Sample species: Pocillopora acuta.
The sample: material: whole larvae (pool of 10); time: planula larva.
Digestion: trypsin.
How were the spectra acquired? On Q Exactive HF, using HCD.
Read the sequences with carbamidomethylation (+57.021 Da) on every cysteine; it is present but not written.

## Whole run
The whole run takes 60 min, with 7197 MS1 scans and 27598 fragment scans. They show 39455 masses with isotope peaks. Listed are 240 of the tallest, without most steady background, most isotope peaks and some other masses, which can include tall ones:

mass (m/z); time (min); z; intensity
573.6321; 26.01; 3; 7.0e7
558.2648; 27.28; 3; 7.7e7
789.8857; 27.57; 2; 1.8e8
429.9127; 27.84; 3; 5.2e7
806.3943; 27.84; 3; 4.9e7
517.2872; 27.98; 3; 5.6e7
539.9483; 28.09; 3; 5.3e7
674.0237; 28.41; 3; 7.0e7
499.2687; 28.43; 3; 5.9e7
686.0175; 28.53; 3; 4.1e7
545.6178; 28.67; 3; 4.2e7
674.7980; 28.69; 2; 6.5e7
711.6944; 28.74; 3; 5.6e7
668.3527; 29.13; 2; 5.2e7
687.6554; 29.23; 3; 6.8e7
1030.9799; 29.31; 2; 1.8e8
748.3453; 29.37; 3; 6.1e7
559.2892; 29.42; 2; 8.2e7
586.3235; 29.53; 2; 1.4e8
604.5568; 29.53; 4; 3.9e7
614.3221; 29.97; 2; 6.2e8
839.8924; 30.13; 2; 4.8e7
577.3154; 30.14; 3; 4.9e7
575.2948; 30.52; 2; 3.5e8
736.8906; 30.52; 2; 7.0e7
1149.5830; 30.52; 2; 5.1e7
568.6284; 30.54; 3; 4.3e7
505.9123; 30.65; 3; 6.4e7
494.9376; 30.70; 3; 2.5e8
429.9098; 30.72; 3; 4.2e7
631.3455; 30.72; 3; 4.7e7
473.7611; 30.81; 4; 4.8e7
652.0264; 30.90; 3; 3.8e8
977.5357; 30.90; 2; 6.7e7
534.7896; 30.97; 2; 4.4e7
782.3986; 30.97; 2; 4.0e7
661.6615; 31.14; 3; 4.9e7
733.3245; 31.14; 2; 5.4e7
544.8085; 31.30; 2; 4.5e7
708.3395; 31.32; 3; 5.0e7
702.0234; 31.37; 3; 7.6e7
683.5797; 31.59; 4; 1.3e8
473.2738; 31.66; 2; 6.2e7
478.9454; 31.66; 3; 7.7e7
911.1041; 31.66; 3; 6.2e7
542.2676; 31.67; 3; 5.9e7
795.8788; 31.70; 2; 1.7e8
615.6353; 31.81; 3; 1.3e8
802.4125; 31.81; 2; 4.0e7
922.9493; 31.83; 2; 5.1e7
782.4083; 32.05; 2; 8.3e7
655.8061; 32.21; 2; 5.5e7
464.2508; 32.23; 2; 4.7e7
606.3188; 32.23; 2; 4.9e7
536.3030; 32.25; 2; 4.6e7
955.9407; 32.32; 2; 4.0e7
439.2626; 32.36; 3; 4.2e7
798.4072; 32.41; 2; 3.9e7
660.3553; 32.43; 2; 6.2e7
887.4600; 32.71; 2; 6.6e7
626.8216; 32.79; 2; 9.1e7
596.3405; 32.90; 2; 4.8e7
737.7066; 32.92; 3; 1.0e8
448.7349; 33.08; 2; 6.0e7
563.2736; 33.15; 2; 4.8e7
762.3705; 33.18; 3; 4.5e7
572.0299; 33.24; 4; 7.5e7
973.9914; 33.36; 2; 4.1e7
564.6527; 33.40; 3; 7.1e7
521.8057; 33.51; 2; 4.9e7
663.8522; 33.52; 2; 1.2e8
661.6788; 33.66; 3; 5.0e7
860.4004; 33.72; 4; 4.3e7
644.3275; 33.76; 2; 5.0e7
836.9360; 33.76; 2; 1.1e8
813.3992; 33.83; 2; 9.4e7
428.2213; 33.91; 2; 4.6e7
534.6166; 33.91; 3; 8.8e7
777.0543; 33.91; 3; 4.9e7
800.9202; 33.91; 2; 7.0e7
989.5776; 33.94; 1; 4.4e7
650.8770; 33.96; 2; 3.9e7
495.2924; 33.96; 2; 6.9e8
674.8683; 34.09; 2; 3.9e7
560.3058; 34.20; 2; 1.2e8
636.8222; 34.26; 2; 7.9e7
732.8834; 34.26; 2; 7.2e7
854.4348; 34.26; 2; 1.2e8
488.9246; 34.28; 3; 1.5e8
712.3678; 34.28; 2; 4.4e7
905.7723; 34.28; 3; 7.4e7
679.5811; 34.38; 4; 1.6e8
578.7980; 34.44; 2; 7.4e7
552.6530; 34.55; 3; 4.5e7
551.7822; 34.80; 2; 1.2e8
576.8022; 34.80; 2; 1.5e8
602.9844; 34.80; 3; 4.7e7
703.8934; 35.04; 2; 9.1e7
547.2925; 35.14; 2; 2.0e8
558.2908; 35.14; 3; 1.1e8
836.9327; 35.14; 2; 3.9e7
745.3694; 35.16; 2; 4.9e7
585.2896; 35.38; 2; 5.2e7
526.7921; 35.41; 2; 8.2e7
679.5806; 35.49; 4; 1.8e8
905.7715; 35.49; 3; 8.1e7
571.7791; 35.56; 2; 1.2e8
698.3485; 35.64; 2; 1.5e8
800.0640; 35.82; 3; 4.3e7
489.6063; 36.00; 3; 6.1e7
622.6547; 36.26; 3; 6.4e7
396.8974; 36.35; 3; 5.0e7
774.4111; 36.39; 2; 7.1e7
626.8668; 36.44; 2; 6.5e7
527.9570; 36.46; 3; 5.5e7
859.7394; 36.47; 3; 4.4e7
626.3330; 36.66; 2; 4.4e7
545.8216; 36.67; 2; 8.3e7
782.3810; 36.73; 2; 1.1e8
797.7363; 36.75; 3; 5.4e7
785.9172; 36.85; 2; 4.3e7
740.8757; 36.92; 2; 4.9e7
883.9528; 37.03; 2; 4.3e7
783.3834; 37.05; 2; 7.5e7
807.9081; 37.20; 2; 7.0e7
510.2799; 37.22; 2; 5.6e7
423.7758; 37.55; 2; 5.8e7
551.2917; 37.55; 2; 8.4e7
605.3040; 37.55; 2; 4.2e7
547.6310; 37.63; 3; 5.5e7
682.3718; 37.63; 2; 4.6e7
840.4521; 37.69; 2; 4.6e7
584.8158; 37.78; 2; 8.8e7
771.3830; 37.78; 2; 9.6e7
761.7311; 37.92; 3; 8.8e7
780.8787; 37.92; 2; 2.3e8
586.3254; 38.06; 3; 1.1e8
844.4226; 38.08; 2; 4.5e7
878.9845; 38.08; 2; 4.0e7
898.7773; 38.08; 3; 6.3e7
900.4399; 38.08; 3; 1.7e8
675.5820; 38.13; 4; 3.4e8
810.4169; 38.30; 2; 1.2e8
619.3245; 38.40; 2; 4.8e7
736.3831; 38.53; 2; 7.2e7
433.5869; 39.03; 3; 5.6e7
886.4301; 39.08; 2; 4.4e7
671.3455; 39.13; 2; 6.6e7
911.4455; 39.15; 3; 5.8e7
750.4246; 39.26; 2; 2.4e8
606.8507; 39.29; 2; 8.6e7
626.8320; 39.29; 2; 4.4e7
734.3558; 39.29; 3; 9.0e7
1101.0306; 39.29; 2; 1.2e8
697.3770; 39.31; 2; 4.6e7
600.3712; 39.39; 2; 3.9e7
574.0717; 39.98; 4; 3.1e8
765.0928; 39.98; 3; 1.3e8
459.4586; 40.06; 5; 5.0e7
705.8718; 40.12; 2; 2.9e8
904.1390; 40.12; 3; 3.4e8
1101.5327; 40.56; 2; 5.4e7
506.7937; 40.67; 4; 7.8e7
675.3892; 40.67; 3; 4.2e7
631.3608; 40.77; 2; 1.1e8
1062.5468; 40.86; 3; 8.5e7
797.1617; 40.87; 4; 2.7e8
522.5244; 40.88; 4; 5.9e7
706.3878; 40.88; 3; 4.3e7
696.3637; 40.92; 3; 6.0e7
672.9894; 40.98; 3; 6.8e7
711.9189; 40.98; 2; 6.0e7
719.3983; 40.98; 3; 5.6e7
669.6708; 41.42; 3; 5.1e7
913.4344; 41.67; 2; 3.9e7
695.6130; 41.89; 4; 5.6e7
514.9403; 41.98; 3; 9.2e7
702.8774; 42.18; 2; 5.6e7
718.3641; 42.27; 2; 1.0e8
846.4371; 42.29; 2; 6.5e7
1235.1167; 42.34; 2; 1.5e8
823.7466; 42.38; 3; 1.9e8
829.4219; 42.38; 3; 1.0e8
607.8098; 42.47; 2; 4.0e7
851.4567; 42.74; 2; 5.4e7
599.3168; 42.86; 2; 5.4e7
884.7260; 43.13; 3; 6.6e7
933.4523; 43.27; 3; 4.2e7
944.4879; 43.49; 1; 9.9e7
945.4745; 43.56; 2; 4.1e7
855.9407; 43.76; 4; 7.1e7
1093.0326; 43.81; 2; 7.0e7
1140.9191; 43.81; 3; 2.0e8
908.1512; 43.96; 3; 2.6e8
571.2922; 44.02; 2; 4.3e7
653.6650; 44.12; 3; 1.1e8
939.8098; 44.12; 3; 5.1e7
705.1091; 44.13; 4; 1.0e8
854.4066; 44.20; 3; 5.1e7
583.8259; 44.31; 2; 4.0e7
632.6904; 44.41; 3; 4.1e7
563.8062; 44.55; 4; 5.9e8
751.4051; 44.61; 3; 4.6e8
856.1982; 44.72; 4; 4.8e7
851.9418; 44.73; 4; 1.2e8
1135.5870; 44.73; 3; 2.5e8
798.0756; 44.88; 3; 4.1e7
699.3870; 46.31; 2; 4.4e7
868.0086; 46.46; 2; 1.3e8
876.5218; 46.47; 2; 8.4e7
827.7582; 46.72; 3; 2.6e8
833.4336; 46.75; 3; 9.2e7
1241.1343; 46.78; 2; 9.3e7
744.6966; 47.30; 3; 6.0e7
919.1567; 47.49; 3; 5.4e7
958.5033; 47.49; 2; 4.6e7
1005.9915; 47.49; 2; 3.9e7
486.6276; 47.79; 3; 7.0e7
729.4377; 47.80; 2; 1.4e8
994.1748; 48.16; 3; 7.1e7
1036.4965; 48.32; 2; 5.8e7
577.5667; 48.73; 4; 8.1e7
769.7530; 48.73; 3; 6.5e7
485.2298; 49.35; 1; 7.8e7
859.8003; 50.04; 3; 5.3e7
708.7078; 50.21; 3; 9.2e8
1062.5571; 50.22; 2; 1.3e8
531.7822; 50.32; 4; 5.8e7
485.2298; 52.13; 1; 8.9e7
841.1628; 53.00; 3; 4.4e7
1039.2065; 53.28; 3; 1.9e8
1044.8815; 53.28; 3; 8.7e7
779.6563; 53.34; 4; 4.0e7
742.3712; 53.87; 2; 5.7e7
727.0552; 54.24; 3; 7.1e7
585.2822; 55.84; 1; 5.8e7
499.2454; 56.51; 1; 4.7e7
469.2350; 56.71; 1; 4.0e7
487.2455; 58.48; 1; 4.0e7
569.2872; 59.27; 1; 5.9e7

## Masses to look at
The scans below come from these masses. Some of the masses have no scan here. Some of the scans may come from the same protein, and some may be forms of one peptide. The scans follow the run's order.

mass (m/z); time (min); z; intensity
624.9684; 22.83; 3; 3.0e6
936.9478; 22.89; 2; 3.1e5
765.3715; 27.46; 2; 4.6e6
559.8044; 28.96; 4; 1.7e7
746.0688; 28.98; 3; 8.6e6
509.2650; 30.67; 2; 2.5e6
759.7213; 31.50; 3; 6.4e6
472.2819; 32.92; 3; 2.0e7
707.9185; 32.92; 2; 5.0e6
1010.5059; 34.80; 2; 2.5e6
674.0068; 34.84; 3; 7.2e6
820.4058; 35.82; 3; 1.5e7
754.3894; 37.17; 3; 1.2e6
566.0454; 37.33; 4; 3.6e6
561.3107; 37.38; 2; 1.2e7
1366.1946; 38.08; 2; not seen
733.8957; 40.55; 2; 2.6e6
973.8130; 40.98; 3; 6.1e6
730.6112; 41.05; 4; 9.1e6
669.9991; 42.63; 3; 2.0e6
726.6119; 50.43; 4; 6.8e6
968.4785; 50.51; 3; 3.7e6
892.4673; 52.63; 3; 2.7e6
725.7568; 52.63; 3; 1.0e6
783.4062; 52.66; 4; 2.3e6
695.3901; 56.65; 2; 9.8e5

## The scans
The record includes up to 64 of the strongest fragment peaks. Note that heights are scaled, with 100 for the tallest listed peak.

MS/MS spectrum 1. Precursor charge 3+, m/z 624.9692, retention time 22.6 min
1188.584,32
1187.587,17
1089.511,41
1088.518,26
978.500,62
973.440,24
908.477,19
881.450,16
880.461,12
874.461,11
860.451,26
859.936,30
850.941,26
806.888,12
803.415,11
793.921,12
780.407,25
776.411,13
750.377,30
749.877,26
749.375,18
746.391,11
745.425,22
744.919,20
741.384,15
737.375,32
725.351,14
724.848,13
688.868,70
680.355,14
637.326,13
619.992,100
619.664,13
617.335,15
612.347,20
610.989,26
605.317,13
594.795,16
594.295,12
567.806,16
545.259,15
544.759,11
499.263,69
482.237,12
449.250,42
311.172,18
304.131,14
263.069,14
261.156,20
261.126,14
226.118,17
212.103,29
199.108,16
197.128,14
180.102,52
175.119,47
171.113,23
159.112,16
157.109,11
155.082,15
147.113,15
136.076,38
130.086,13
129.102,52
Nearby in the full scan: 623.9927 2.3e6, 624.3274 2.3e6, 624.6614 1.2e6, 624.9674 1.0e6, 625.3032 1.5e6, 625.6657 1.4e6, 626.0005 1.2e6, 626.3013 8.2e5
Best match: IM[Oxidation]DPNVVGQEHYEVAR
Match probability: 0.90
Explained peaks:
ion	m/z
y1 +R	175.119
y5	637.326
y9	1088.518
y9^2	544.759
y10 +V	1187.587
y10^2	594.295
y13^2 +PNV	749.375
y14^2 +D	806.888
b2 +IM[Oxidation]	261.126
y1-H2O	157.109
b2-CH4SO	197.128
Y immonium	136.076
y10^2 isotope	594.795
y13^2 isotope	749.877
y13^2 2nd isotope	750.377
Likely also present: RNLDIERPTYTNLNR, charge 3, m/z 625.67; its peaks: b4 499.263, b5 612.347, y5 617.335, b6 741.384, y7 881.450, y8 978.500

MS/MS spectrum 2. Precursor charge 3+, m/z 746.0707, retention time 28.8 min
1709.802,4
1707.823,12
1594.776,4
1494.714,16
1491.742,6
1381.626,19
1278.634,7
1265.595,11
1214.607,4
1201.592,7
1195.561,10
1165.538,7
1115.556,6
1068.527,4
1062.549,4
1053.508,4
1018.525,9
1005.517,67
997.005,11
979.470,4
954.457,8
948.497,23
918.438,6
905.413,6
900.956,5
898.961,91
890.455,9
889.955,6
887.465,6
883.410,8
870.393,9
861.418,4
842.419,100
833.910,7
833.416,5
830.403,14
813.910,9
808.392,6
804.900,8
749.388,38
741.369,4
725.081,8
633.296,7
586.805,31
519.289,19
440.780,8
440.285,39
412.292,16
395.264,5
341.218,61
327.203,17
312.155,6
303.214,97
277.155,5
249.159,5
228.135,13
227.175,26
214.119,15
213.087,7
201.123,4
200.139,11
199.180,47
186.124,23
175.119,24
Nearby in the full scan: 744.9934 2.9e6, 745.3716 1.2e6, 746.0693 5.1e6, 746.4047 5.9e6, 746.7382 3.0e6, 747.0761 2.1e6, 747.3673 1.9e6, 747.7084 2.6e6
Best match: IINVIGEPIDERGPVDTDKR
Match probability: 0.99
Explained peaks:
ion	m/z
y1 +R	175.119
y2 +K	303.214
y4 +TD	519.289
y8	887.465
y10^2 +ER	586.805
y13^2 +PID	749.388
y14^2 +E	813.910
y15^2 +G	842.419
y16^2 +I	898.961
y17^2 +V	948.497
y18^2 +N	1005.517
b2 +II	227.175
b3 +N	341.218
b4 +V	440.285
y14-H2O^2	804.900
y15-H2O^2	833.416
y15-NH3^2	833.910
y16-H2O^2	889.955
y16-NH3^2	890.455
y18-NH3^2	997.005
a2	199.180
a4	412.292
internal NV-CO	186.124
internal IN-CO	200.139
internal NV	214.119
internal IN	228.135
internal PVD	312.155
internal INV	327.203

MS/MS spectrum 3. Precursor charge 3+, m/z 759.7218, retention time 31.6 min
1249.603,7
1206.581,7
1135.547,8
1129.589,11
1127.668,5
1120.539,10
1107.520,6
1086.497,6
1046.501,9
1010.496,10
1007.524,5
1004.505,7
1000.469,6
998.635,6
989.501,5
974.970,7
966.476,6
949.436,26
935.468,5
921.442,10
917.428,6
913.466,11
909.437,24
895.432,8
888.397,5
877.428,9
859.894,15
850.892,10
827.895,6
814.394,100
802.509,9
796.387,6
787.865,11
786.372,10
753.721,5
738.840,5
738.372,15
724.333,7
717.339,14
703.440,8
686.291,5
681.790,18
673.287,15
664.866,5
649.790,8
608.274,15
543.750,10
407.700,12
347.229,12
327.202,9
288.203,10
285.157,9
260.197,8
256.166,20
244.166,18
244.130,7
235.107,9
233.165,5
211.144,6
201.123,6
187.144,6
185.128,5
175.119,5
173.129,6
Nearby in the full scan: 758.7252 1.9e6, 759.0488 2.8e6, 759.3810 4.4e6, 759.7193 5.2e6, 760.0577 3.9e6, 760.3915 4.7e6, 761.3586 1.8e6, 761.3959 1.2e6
Best match: TREGNDLYHEM[Oxidation]IVSGVISLK
Match probability: 0.99
Explained peaks:
ion	m/z
y2 +LK	260.197
y3 +S	347.229
y7	703.440
y8 +V	802.509
y12^2	664.866
y18^2	1010.496
b6	673.287
b7 +L	786.372
b8 +Y	949.436
b9 +H	1086.497
b9^2	543.750
b10^2 +E	608.274
b11^2 +M[Oxidation]	681.790
b13^2 +IV	787.865
b15^2 +SG	859.894
b16^2 +V	909.437
y11-CH4SO	1127.668
b15-H2O^2	850.892
a8	921.442
precursor-H2O^3	753.721
internal VSG	244.130
Likely also present: AALAMFQGSEDKIVPPEQSEK, charge 3, m/z 759.05; its peaks: b3 256.166, b4 327.202, y6 717.339, y7 814.394, b9 877.428, y8 913.466

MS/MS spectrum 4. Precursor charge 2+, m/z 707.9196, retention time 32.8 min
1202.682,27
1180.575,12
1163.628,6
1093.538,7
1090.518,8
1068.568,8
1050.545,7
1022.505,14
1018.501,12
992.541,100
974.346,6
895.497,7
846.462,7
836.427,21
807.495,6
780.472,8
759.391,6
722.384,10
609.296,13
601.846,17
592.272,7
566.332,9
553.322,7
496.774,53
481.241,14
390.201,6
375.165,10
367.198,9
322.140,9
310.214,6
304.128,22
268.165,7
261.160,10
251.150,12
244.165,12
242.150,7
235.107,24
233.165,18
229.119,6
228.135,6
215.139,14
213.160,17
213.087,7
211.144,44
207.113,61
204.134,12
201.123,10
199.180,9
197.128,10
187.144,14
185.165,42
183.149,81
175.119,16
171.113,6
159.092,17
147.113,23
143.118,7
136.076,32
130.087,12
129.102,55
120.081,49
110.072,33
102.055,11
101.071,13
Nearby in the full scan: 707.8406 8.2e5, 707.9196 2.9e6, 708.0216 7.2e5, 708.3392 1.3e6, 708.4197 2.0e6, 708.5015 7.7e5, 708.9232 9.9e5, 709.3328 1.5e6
Best match: LVPLPDTISGFKK
Match probability: 0.99
Explained peaks:
ion	m/z
y1 +K	147.113
y5	566.332
y7 +TI	780.472
y8 +D	895.497
y9 +P	992.541
y9^2	496.774
y10^2 +L	553.322
y11 +P	1202.682
y11^2	601.846
b2 +LV	213.160
b3 +P	310.214
y1-H2O	129.102
y1-NH3	130.087
a2	185.165
F immonium	120.081
Likely also present: SFSAWNLQNYGK, charge 2, m/z 707.84; its peaks: y2 204.134, b2 235.107, b3 322.140, y3 367.198, y4 481.241, y6 722.384, y7 836.427, y8 1022.505, y10 1180.575

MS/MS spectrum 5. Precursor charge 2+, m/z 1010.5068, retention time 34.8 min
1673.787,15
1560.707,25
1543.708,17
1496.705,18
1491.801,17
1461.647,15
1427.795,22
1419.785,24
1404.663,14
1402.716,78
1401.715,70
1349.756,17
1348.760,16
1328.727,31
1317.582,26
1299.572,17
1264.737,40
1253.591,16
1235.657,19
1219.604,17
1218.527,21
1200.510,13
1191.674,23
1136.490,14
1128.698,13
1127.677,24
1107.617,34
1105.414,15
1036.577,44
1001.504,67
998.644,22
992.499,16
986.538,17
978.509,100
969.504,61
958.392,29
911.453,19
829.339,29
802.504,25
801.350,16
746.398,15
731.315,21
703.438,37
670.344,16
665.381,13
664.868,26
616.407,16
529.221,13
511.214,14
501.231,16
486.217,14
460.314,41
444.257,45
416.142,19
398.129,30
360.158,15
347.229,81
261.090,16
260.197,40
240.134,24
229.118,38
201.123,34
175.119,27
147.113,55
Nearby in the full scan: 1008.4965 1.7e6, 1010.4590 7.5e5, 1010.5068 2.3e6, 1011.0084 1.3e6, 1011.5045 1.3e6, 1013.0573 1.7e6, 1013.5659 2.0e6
Against scan 3, the neutral mass is about 257.14 Da lighter. Shared peaks include scan 3's y2, y3, y7, y8 and y12^2. Shifted by that mass, divided by the ion's charge: scan 3's b6 to 416.142 (b4 here), b7 to 529.221 (b5 here), b9 to 829.339 (b7 here), b15^2 to 731.315 (b13^2 here).
Best match: EGNDLYHEM[Oxidation]IVSGVISLK
Match probability: 0.99
Explained peaks:
ion	m/z
y1 +K	147.113
y2 +L	260.197
y3 +S	347.229
y4 +I	460.314
y6 +GV	616.407
y7 +S	703.438
y8 +V	802.504
y11 +EM[Oxidation]I	1191.674
y12 +H	1328.727
y12^2	664.868
y13 +Y	1491.801
y13^2	746.398
b4	416.142
b5 +L	529.221
b7 +YH	829.339
b8 +E	958.392
b9 +M[Oxidation]	1105.414
b11 +IV	1317.582
b13 +SG	1461.647
b13^2	731.315
b14 +V	1560.707
b15 +I	1673.787
y13-CH4SO	1427.795
b4-H2O	398.129
b5-H2O	511.214
b10-H2O	1200.510
b11-H2O	1299.572
b14-CH4SO	1496.705
a5	501.231
a7	801.350
precursor-CH4SO^2	978.509
precursor-H2O^2	1001.504
internal IS	201.123
internal DL	229.118

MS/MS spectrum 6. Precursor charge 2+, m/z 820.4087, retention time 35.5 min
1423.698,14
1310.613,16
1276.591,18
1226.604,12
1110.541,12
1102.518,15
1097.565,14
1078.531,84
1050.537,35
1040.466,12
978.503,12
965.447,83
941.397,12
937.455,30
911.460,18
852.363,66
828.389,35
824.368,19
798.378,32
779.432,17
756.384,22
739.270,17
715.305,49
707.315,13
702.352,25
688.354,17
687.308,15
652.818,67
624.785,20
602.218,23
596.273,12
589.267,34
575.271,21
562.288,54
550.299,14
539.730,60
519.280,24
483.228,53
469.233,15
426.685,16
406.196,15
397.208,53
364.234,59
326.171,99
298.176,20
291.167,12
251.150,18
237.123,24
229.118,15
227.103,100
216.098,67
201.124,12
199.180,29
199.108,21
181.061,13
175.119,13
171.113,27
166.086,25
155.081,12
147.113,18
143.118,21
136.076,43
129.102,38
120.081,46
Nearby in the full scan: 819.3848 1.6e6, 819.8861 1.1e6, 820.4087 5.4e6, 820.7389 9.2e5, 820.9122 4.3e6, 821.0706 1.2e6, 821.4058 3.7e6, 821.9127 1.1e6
Best match: ILHGEYDHLPEVAF
Match probability: 0.99
Explained peaks:
ion	m/z
y1 +F	166.086
y2 +A	237.123
y5 +PEV	562.288
y11	1276.591
b3 +ILH	364.234
b5 +GE	550.299
b7 +YD	828.389
b8 +H	965.447
b8^2	483.228
b9 +L	1078.531
b11^2 +PE	652.818
b12^2 +V	702.352
a2	199.180
a8	937.455
a9	1050.537
internal PEV	326.171
internal PEVA	397.208
F immonium	120.081
Y immonium	136.076

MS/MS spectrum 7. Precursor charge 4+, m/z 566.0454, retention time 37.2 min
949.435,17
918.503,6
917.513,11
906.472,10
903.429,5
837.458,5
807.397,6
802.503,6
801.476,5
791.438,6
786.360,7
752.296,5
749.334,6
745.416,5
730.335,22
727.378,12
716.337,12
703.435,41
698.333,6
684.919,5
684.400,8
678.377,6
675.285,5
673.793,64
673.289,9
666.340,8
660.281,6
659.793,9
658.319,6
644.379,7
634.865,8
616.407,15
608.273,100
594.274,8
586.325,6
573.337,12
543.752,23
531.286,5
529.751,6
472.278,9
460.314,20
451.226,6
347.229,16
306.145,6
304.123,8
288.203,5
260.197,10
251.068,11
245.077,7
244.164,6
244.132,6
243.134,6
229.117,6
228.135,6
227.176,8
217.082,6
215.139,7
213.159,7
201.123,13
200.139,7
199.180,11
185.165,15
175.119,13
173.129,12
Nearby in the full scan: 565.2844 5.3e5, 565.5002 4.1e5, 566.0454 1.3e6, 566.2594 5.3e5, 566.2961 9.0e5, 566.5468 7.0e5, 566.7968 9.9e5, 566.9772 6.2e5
Compared with scan 3, the neutral mass is about 15.99 Da lighter. Shared peaks include scan 3's b6, b8, b9^2, b10^2, y2, y3, y7 and y8. Moved by the same mass, divided by the ion's charge: scan 3's b11^2 to 673.793.
Best match: TREGNDLYHEMIVSGVISLK
Match probability: 0.99
Explained peaks:
ion	m/z
y2 +LK	260.197
y3 +S	347.229
y4 +I	460.314
y6 +GV	616.407
y7 +S	703.435
y8 +V	802.503
b6	673.289
b8 +LY	949.435
b9^2 +H	543.752
b10^2 +E	608.273
b11^2 +M	673.793
b12^2 +I	730.335
internal IS-CO	173.129
internal IV-CO	185.165
internal IS	201.123
internal IV	213.159
internal DL	229.117
internal VSG	244.132

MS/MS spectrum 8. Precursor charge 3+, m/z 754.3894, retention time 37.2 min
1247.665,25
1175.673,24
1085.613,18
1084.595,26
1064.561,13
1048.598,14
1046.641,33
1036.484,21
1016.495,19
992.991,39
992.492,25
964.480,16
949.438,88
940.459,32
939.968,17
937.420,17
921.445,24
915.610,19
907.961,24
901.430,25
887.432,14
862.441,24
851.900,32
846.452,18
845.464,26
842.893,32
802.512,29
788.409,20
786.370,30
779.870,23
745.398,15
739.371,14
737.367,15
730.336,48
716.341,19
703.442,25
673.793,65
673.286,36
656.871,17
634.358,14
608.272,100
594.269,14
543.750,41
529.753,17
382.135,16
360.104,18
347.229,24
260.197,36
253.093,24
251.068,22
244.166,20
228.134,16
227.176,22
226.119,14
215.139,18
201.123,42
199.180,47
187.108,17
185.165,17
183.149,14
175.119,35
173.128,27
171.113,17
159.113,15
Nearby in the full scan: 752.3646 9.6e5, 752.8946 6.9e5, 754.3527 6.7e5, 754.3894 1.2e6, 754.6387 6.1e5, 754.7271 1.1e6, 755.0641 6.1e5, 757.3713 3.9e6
The same neutral mass as scan 7, in a different charge state and at about the same time. Recurring here: scan 7's b9^2, b10^2, b11^2, b12^2, y2, y3, y7 and y8.
Best match: TREGNDLYHEMIVSGVISLK
Match probability: 0.99
Explained peaks:
ion	m/z
y2 +LK	260.197
y3 +S	347.229
y7	703.442
y8 +V	802.512
y11 +EMI	1175.673
y12^2 +H	656.871
b6	673.286
b7 +L	786.370
b8 +Y	949.438
b9^2 +H	543.750
b10^2 +E	608.272
b11^2 +M	673.793
b12^2 +I	730.336
b13^2 +V	779.870
b15^2 +SG	851.900
b16^2 +V	901.430
b15-H2O^2	842.893
b18-H2O^2	992.492
a8	921.445
internal VS-CO	159.113
internal IS-CO	173.128
internal VS	187.108
internal IS	201.123
b18-H2O^2 isotope	992.991

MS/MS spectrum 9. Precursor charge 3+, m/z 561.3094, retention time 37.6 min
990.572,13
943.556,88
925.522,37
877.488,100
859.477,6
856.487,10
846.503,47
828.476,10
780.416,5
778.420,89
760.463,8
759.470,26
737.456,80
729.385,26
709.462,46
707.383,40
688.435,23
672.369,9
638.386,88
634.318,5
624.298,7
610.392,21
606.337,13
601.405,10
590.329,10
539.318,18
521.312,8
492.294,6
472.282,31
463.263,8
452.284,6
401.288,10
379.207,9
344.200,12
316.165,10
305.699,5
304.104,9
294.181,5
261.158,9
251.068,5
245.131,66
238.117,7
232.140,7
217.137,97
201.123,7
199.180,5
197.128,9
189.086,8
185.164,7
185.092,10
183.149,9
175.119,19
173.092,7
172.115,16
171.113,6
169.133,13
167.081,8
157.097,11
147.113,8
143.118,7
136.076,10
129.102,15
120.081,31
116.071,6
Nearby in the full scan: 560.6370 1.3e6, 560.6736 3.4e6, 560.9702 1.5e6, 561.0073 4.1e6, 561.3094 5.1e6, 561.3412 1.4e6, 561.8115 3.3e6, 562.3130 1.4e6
Best match: DTGGPITIPVGPETLGR as its M+2 isotope
Match probability: 0.70
Explained peaks:
ion	m/z
y1 +R	175.119
y2 +G	232.140
y6	672.369
y7 +G	729.385
y9 +PV	925.522
y9^2	463.263
b7-H2O	624.298
a2	189.086

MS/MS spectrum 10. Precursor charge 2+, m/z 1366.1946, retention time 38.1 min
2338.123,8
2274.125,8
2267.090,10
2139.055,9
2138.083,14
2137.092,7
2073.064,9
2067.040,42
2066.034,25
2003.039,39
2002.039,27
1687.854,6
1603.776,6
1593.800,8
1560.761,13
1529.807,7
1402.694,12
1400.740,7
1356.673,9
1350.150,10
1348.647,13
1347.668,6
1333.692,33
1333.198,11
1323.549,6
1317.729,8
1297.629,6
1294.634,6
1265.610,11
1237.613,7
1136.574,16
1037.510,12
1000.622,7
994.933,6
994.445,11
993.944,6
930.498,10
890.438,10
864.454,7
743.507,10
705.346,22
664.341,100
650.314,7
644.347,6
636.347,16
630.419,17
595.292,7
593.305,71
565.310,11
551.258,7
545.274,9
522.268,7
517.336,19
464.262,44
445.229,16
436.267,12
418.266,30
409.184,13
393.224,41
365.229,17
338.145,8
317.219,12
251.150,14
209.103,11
Best match: AAIHAEAPEFVEM[Oxidation]STEQEILVTGIK as its M+2 isotope
Match probability: 0.99
Explained peaks:
ion	m/z
y3 +GIK	317.219
y4 +T	418.266
y5 +V	517.336
y6 +L	630.419
y7 +I	743.507
y12	1317.729
y14 +EM[Oxidation]	1593.800
y18	2066.034
y19 +A	2137.092
y22^2 +HAE	1237.613
b4	393.224
b5 +A	464.262
b6 +E	593.305
b7 +A	664.341
b9 +PE	890.438
b10 +F	1037.510
b11 +V	1136.574
b12 +E	1265.610
b18^2	993.944
y14-CH4SO	1529.807
y18-CH4SO	2002.039
y19-CH4SO	2073.064
b13-CH4SO	1348.647
a4	365.229
a5	436.267
a6	565.310
a7	636.347
precursor-CH4SO^2	1333.198
precursor-NH3^2	1356.673
internal HA	209.103
internal IH	251.150
internal HAE	338.145
internal HAEA	409.184
b18^2 isotope	994.445
precursor-CH4SO^2 isotope	1333.692
y18-CH4SO isotope	2003.039
y18 isotope	2067.040
y19 isotope	2138.083

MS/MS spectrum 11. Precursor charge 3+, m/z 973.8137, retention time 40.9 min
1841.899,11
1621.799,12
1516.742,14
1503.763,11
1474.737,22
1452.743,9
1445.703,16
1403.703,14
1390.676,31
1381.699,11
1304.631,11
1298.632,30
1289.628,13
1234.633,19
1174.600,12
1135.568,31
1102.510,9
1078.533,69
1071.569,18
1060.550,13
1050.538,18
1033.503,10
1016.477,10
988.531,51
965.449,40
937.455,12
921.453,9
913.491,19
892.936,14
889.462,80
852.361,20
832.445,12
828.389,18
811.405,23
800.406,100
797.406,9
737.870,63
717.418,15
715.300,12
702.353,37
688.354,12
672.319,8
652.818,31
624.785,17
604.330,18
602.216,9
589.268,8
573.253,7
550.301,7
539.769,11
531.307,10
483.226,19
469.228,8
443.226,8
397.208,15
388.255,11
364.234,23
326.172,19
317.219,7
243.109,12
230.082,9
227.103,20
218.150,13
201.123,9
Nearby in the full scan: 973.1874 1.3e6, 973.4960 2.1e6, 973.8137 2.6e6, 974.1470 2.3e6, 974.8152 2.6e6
Compared with scan 6, this peptide measures about 1279.62 Da heavier. The peaks in common include that scan's b3, b5, b7, b8, b8^2, b9, b11^2 and b12^2. Shifted by that mass: that scan's y1 to 1445.703 (y13 here), y2 to 1516.742 (y14 here), y5 to 1841.899 (y17 here).
Best match: ILHGEYDHLPEVAFYM[Oxidation]VGDISEAVAK
Match probability: 0.99
Explained peaks:
ion	m/z
y2 +AK	218.150
y3 +V	317.219
y4 +A	388.255
y6 +SE	604.330
y7 +I	717.418
y8 +D	832.445
y9 +G	889.462
y10 +V	988.531
y11 +M[Oxidation]	1135.568
y12 +Y	1298.632
y13 +F	1445.703
y14 +A	1516.742
y17 +PEV	1841.899
y17^2	921.453
b3 +ILH	364.234
b5 +GE	550.301
b7 +YD	828.389
b8 +H	965.449
b8^2	483.226
b9 +L	1078.533
b9^2	539.769
b11 +PE	1304.631
b11^2	652.818
b12 +V	1403.703
b12^2	702.353
b13 +A	1474.737
b13^2	737.870
b14 +F	1621.799
b14^2	811.405
b15^2 +Y	892.936
y2-NH3	201.123
y11-CH4SO	1071.569
y12-CH4SO	1234.633
y13-CH4SO	1381.699
y14-CH4SO	1452.743
a8	937.455
a9	1050.538
internal PE	227.103
internal PEV	326.172
internal PEVA	397.208

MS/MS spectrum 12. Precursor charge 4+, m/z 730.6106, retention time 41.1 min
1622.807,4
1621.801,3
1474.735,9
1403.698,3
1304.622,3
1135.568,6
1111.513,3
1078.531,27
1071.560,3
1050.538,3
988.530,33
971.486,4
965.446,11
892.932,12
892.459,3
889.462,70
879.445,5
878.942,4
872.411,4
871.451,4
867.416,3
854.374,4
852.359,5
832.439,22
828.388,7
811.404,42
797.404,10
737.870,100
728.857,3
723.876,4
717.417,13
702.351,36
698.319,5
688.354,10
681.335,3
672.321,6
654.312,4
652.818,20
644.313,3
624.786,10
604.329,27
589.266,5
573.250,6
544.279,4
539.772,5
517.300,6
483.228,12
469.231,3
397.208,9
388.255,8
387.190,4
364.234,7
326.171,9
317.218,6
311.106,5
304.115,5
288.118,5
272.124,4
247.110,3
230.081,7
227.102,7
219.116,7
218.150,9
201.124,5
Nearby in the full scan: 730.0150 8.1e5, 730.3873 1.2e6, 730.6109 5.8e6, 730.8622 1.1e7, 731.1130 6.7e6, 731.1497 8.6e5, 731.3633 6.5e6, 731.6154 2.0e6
Same neutral mass as scan 11, at another charge and at about the same time. The peaks in common include that scan's y3, y4, y6, y7, y8, y9, y10 and y11.
Best match: ILHGEYDHLPEVAFYM[Oxidation]VGDISEAVAK
Match probability: 0.99
Explained peaks:
ion	m/z
y2 +AK	218.150
y3 +V	317.218
y4 +A	388.255
y5 +E	517.300
y6 +S	604.329
y7 +I	717.417
y8 +D	832.439
y9 +G	889.462
y10 +V	988.530
y11 +M[Oxidation]	1135.568
b3 +ILH	364.234
b7	828.388
b8 +H	965.446
b8^2	483.228
b9 +L	1078.531
b9^2	539.772
b11 +PE	1304.622
b11^2	652.818
b12 +V	1403.698
b12^2	702.351
b13 +A	1474.735
b13^2	737.870
b14 +F	1621.801
b14^2	811.404
b15^2 +Y	892.932
y2-NH3	201.124
y9-H2O	871.451
b13-H2O^2	728.857
a9	1050.538
internal M[Oxidation]V-CO	219.116
internal PE	227.102
internal M[Oxidation]V	247.110
internal VGD	272.124
internal SEA	288.118
internal YM[Oxidation]	311.106
internal PEV	326.171
internal SEAV	387.190
internal PEVA	397.208
internal PEVAF	544.279
b14 isotope	1622.807

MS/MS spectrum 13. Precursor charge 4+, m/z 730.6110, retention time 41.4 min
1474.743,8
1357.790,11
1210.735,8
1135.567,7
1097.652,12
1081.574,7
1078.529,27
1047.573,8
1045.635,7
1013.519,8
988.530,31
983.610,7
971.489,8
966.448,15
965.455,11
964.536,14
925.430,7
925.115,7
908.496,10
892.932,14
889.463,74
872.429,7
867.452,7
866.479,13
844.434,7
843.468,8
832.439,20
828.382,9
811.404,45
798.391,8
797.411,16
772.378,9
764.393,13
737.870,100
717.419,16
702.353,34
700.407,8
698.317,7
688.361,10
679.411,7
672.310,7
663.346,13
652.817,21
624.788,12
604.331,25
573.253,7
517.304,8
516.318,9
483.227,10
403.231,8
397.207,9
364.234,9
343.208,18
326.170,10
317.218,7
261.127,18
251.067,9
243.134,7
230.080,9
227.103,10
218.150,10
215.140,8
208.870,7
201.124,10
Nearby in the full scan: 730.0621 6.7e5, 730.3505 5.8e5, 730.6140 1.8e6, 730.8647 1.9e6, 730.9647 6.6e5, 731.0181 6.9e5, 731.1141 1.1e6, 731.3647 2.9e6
Same precursor as scan 12 and at about the same time. Shared peaks include that scan's y3, y5, y6, y7, y8, y9, y10 and y11.
Best match: ILHGEYDHLPEVAFYM[Oxidation]VGDISEAVAK
Match probability: 0.99
Explained peaks:
ion	m/z
y2 +AK	218.150
y3 +V	317.218
y5 +EA	517.304
y6 +S	604.331
y7 +I	717.419
y8 +D	832.439
y9 +G	889.463
y10 +V	988.530
y11 +M[Oxidation]	1135.567
b3 +ILH	364.234
b7	828.382
b8 +H	965.455
b8^2	483.227
b9 +L	1078.529
b11^2 +PE	652.817
b12^2 +V	702.353
b13 +A	1474.743
b13^2	737.870
b14^2 +F	811.404
b15^2 +Y	892.932
b16^2 +M[Oxidation]	966.448
b25^3	925.115
y2-NH3	201.124
y9-NH3	872.429
internal PE	227.103
internal PEV	326.170
internal PEVA	397.207

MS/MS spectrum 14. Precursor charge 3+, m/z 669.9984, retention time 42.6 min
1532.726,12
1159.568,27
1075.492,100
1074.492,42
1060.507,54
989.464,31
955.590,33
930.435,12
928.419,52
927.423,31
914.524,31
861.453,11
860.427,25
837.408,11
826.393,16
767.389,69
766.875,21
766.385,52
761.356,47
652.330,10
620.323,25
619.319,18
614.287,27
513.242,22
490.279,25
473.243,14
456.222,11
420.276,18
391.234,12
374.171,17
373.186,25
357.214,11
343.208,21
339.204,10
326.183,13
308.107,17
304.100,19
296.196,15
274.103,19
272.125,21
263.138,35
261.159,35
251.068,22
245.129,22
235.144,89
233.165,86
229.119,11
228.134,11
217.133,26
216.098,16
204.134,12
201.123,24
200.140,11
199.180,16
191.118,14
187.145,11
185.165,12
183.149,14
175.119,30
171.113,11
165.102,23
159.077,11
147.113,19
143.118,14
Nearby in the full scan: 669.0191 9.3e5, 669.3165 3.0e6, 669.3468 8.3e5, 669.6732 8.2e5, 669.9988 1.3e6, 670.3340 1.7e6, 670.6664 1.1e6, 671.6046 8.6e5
Best match: FLSQPFQ[Deamidated]VAEVFTGHDGK
Match probability: 0.45
Next best: FLSQ[Deamidated]PFQVAEVFTGHDGK (confidence 0.35); FLSQPFQVAEVFTGHDGK as its M+1 isotope (confidence 0.15)
Explained peaks under the best match:
ion	m/z
y1 +K	147.113
y2 +G	204.134
y4 +HD	456.222
y5 +G	513.242
y6 +T	614.287
y7 +F	761.356
y8 +V	860.427
y9 +E	989.464
y10 +A	1060.507
y11 +V	1159.568
y14 +PFQ[Deamidated]	1532.726
y14^2	766.875
b2 +FL	261.159
a2	233.165
internal QPF	373.186
internal PFQ[Deamidated]	374.171

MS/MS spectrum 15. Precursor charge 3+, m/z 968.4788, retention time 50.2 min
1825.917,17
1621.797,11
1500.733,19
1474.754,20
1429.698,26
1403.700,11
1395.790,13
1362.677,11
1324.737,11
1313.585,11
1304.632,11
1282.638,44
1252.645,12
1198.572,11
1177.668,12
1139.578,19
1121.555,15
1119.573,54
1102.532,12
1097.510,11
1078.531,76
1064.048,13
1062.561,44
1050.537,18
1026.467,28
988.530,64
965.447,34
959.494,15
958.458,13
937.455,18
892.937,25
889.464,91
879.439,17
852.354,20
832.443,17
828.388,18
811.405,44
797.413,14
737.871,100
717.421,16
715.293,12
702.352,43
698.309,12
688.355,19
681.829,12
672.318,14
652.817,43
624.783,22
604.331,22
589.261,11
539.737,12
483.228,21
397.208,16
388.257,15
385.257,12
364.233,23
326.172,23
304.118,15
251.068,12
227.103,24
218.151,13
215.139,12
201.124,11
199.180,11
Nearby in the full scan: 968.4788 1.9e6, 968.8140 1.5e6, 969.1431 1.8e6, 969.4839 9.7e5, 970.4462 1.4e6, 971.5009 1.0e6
Compared with scan 12, the neutral mass is about 16.00 Da lighter. Recurring here: scan 12's b15^2, y2, y4, y6, y7, y8, y9 and y10. Shifted by that mass: scan 12's y11 to 1119.573.
Best match: ILHGEYDHLPEVAFYMVGDISEAVAK
Match probability: 0.99
Explained peaks:
ion	m/z
y2 +AK	218.151
y4 +AV	388.257
y6 +SE	604.331
y7 +I	717.421
y8 +D	832.443
y9 +G	889.464
y10 +V	988.530
y11 +M	1119.573
y12 +Y	1282.638
y13 +F	1429.698
y14 +A	1500.733
y17 +PEV	1825.917
b3 +ILH	364.233
b7	828.388
b8 +H	965.447
b8^2	483.228
b9 +L	1078.531
b11 +PE	1304.632
b11^2	652.817
b12 +V	1403.700
b12^2	702.352
b13 +A	1474.754
b13^2	737.871
b14 +F	1621.797
b14^2	811.405
b15^2 +Y	892.937
b16^2 +M	958.458
y2-NH3	201.124
y11-NH3	1102.532
a2	199.180
a8	937.455
a9	1050.537
internal PE	227.103
internal PEV	326.172
internal PEVA	397.208

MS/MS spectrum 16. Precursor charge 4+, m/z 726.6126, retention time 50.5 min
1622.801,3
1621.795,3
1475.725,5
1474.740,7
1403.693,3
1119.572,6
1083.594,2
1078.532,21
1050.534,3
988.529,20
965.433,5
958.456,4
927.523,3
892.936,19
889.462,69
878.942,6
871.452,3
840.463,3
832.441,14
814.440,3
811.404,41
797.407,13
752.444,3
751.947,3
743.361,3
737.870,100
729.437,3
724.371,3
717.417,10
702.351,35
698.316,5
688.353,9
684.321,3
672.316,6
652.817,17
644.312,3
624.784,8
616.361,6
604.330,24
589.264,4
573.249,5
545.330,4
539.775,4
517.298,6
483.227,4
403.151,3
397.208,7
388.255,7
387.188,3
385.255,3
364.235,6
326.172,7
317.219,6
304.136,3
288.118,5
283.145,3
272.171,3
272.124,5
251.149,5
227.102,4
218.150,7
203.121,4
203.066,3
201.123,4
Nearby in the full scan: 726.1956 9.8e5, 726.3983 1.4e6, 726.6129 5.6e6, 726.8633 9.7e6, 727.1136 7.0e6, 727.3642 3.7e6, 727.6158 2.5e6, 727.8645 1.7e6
Same neutral mass as scan 15, in a different charge state and at about the same time. Shared peaks include scan 15's y2, y4, y6, y7, y8, y9, y10 and y11.
Best match: ILHGEYDHLPEVAFYMVGDISEAVAK
Match probability: 0.99
Explained peaks:
ion	m/z
y2 +AK	218.150
y3 +V	317.219
y4 +A	388.255
y5 +E	517.298
y6 +S	604.330
y7 +I	717.417
y8 +D	832.441
y9 +G	889.462
y10 +V	988.529
y11 +M	1119.572
b3 +ILH	364.235
b8^2	483.227
b9 +L	1078.532
b9^2	539.775
b11^2 +PE	652.817
b12 +V	1403.693
b12^2	702.351
b13 +A	1474.740
b13^2	737.870
b14 +F	1621.795
b14^2	811.404
b15^2 +Y	892.936
b16^2 +M	958.456
y2-NH3	201.123
y9-H2O	871.452
a9	1050.534
internal PE	227.102
internal LH	251.149
internal VGD	272.124
internal SEA	288.118
internal PEV	326.172
internal SEAV	387.188
internal PEVA	397.208
b14 isotope	1622.801

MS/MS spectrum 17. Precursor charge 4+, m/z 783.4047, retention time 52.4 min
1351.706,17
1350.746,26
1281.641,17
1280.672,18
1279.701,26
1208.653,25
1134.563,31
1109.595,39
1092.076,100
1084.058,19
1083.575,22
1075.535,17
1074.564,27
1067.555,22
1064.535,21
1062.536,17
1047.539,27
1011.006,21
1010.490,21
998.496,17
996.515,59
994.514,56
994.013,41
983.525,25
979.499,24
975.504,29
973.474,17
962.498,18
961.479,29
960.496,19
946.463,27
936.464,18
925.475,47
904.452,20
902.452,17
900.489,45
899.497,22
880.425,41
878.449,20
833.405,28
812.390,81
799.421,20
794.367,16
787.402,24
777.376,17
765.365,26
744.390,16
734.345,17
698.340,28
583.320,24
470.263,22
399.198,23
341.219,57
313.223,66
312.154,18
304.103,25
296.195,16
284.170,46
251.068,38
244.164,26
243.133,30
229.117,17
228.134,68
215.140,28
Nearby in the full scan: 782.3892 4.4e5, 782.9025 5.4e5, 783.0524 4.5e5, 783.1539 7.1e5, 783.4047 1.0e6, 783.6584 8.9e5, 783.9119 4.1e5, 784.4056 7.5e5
Best match: IGGILESEM[Oxidation]PVDEAALHAAVIAINDAIDHK as its M+2 isotope
Match probability: 0.99
Explained peaks:
ion	m/z
y2 +HK	284.170
y3 +D	399.198
y5 +AI	583.320
y6 +D	698.340
y7 +N	812.390
y8 +I	925.475
y9 +A	996.515
y10 +I	1109.595
y11 +V	1208.653
y12 +A	1279.701
y13 +A	1350.746
y19^2	994.013
y21^2 +PV	1092.076
b3 +IGG	228.134
b4 +I	341.219
b8	799.421
b9 +M[Oxidation]	946.463
y7-H2O	794.367
y21-NH3^2	1083.575
a4	313.223
internal LE-CO	215.140
internal ID	229.117
internal LE	243.133
internal PVD	312.154
y19^2 isotope	994.514

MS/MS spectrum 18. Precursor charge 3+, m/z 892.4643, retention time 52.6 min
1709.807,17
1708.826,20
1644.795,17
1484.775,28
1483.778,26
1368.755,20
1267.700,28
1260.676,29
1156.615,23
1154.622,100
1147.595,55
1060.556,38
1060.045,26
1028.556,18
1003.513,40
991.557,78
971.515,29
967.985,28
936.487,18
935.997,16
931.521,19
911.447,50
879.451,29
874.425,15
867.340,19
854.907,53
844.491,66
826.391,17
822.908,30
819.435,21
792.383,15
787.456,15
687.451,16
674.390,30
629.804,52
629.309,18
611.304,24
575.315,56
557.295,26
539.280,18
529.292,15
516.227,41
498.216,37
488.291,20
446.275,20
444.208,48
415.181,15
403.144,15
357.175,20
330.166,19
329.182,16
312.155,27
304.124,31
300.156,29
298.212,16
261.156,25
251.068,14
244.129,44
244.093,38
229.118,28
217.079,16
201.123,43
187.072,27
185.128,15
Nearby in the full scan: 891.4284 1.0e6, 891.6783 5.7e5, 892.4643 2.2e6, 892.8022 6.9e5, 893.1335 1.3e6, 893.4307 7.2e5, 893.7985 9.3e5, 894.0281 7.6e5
Best match: no reliable match

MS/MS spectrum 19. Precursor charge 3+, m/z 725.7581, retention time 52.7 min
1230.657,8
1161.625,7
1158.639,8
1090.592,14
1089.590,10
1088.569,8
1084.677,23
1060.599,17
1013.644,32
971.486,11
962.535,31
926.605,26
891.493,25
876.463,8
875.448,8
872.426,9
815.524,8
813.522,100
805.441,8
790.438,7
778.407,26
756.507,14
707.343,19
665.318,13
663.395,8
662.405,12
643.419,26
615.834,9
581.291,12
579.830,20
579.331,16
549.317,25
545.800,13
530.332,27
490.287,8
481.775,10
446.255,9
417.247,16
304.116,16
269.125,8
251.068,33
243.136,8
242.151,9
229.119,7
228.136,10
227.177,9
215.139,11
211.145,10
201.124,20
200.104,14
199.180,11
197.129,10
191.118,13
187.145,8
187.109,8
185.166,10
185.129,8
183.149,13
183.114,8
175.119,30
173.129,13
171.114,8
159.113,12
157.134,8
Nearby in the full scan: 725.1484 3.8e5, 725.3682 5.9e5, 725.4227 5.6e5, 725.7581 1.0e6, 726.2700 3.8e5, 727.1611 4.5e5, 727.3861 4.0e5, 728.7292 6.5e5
Best match: TPLSHEILAQASLGLLLLER as its M+1 isotope
Match probability: 0.98
Explained peaks:
ion	m/z
y1 +R	175.119
y3 +LE	417.247
y4 +L	530.332
y5 +L	643.419
y6 +L	756.507
y7 +G	813.522
y8 +L	926.605
y9 +S	1013.644
y10 +A	1084.677
b6	665.318
b7 +I	778.407
b8 +L	891.493
b8^2	446.255
b9 +A	962.535
b9^2	481.775
b10 +Q	1090.592
b10^2	545.800
b11 +A	1161.625
b12-H2O	1230.657
b12-H2O^2	615.834
a2	171.114
internal LA-CO	157.134
internal LS-CO	173.129
internal LS-H2O	183.114
internal PL-CO	183.149
internal LA	185.129
internal IL-CO	199.180
internal AQ	200.104
internal LS	201.124
internal PL	211.145
internal EI-CO	215.139
internal IL	227.177
internal EI	243.136

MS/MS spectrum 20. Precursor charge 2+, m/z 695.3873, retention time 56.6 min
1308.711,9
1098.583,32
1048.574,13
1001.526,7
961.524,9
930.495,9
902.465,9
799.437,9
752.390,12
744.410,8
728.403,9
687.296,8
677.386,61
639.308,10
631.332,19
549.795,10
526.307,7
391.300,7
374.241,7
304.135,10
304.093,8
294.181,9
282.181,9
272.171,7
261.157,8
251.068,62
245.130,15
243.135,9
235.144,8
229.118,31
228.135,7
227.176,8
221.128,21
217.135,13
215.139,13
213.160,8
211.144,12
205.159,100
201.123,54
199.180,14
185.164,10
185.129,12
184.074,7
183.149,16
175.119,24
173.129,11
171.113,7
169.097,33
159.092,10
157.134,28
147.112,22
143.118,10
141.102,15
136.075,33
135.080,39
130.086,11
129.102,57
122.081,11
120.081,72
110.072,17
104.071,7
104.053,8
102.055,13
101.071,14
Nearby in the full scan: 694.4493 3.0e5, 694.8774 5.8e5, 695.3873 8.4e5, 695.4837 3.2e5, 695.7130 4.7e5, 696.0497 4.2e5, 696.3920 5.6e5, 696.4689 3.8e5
Best match: DILSTMELILNK
Match probability: 0.90
Explained peaks:
ion	m/z
y1 +K	147.112
y2 +N	261.157
y3 +L	374.241
y8	961.524
y9 +S	1048.574
b2 +DI	229.118
y1-H2O	129.102
y1-NH3	130.086
a2	201.123
E immonium	102.055
M immonium	104.053

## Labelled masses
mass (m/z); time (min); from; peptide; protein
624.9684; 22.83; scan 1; IM[Oxidation]DPNVVGQEHYEVAR; ATP synthase subunit beta (A0A3M6UVD6)
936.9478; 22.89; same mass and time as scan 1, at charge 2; IM[Oxidation]DPNVVGQEHYEVAR; ATP synthase subunit beta (A0A3M6UVD6)
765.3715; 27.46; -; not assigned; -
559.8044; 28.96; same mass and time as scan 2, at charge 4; IINVIGEPIDERGPVDTDKR; ATP synthase subunit beta (A0A3M6UVD6)
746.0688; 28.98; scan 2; IINVIGEPIDERGPVDTDKR; ATP synthase subunit beta (A0A3M6UVD6)
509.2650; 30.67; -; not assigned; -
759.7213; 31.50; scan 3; TREGNDLYHEM[Oxidation]IVSGVISLK; ATP synthase subunit beta (A0A3M6UVD6)
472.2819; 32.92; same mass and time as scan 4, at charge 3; LVPLPDTISGFKK; ATP synthase subunit beta (A0A3M6UVD6)
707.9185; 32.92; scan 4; LVPLPDTISGFKK; ATP synthase subunit beta (A0A3M6UVD6)
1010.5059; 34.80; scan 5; EGNDLYHEM[Oxidation]IVSGVISLK; ATP synthase subunit beta (A0A3M6UVD6)
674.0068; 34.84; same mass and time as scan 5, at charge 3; EGNDLYHEM[Oxidation]IVSGVISLK; ATP synthase subunit beta (A0A3M6UVD6)
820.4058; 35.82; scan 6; ILHGEYDHLPEVAF; ATP synthase subunit beta (A0A3M6UVD6)
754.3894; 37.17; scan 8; TREGNDLYHEMIVSGVISLK; ATP synthase subunit beta (A0A3M6UVD6)
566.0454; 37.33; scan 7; TREGNDLYHEMIVSGVISLK; ATP synthase subunit beta (A0A3M6UVD6)
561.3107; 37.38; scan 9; DTGGPITIPVGPETLGR as its M+2 isotope (uncertain); ATP synthase subunit beta (A0A3M6UVD6), if the peptide is right
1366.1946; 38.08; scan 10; AAIHAEAPEFVEM[Oxidation]STEQEILVTGIK as its M+2 isotope; ATP synthase subunit beta (A0A3M6UVD6)
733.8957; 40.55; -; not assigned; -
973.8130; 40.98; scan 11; ILHGEYDHLPEVAFYM[Oxidation]VGDISEAVAK; ATP synthase subunit beta (A0A3M6UVD6)
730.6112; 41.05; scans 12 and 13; ILHGEYDHLPEVAFYM[Oxidation]VGDISEAVAK; ATP synthase subunit beta (A0A3M6UVD6)
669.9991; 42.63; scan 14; FLSQPFQ[Deamidated]VAEVFTGHDGK (modification uncertain); ATP synthase subunit beta (A0A3M6UVD6)
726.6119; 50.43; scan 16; ILHGEYDHLPEVAFYMVGDISEAVAK; ATP synthase subunit beta (A0A3M6UVD6)
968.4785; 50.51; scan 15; ILHGEYDHLPEVAFYMVGDISEAVAK; ATP synthase subunit beta (A0A3M6UVD6)
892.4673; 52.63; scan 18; not assigned; -
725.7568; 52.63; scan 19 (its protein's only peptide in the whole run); TPLSHEILAQASLGLLLLER as its M+1 isotope; Methylcrotonoyl-CoA carboxylase subunit alpha, mitochondrial (A0A3M6V0E4) (rests on one peptide)
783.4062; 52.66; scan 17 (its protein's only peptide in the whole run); IGGILESEM[Oxidation]PVDEAALHAAVIAINDAIDHK as its M+2 isotope; Ras GTPase-activating-like protein IQGAP1 (A0A3M6UPA7) (rests on one peptide)
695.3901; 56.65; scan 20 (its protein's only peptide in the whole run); DILSTMELILNK; Uncharacterized protein (A0A3M6U098) (rests on one peptide)

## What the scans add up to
- Scans 1, 2, 3, 4, 5, 6, 7, 8, 10, 11, 12, 13, 14, 15 and 16: 9 peptides of ATP synthase subunit beta (pdam_00005794, A0A3M6UVD6, Pocillopora damicornis). These scans cover residues 158-202, 254-273, 421-436 and 477-533 of its 542 residues. Scan 9 may belong here too.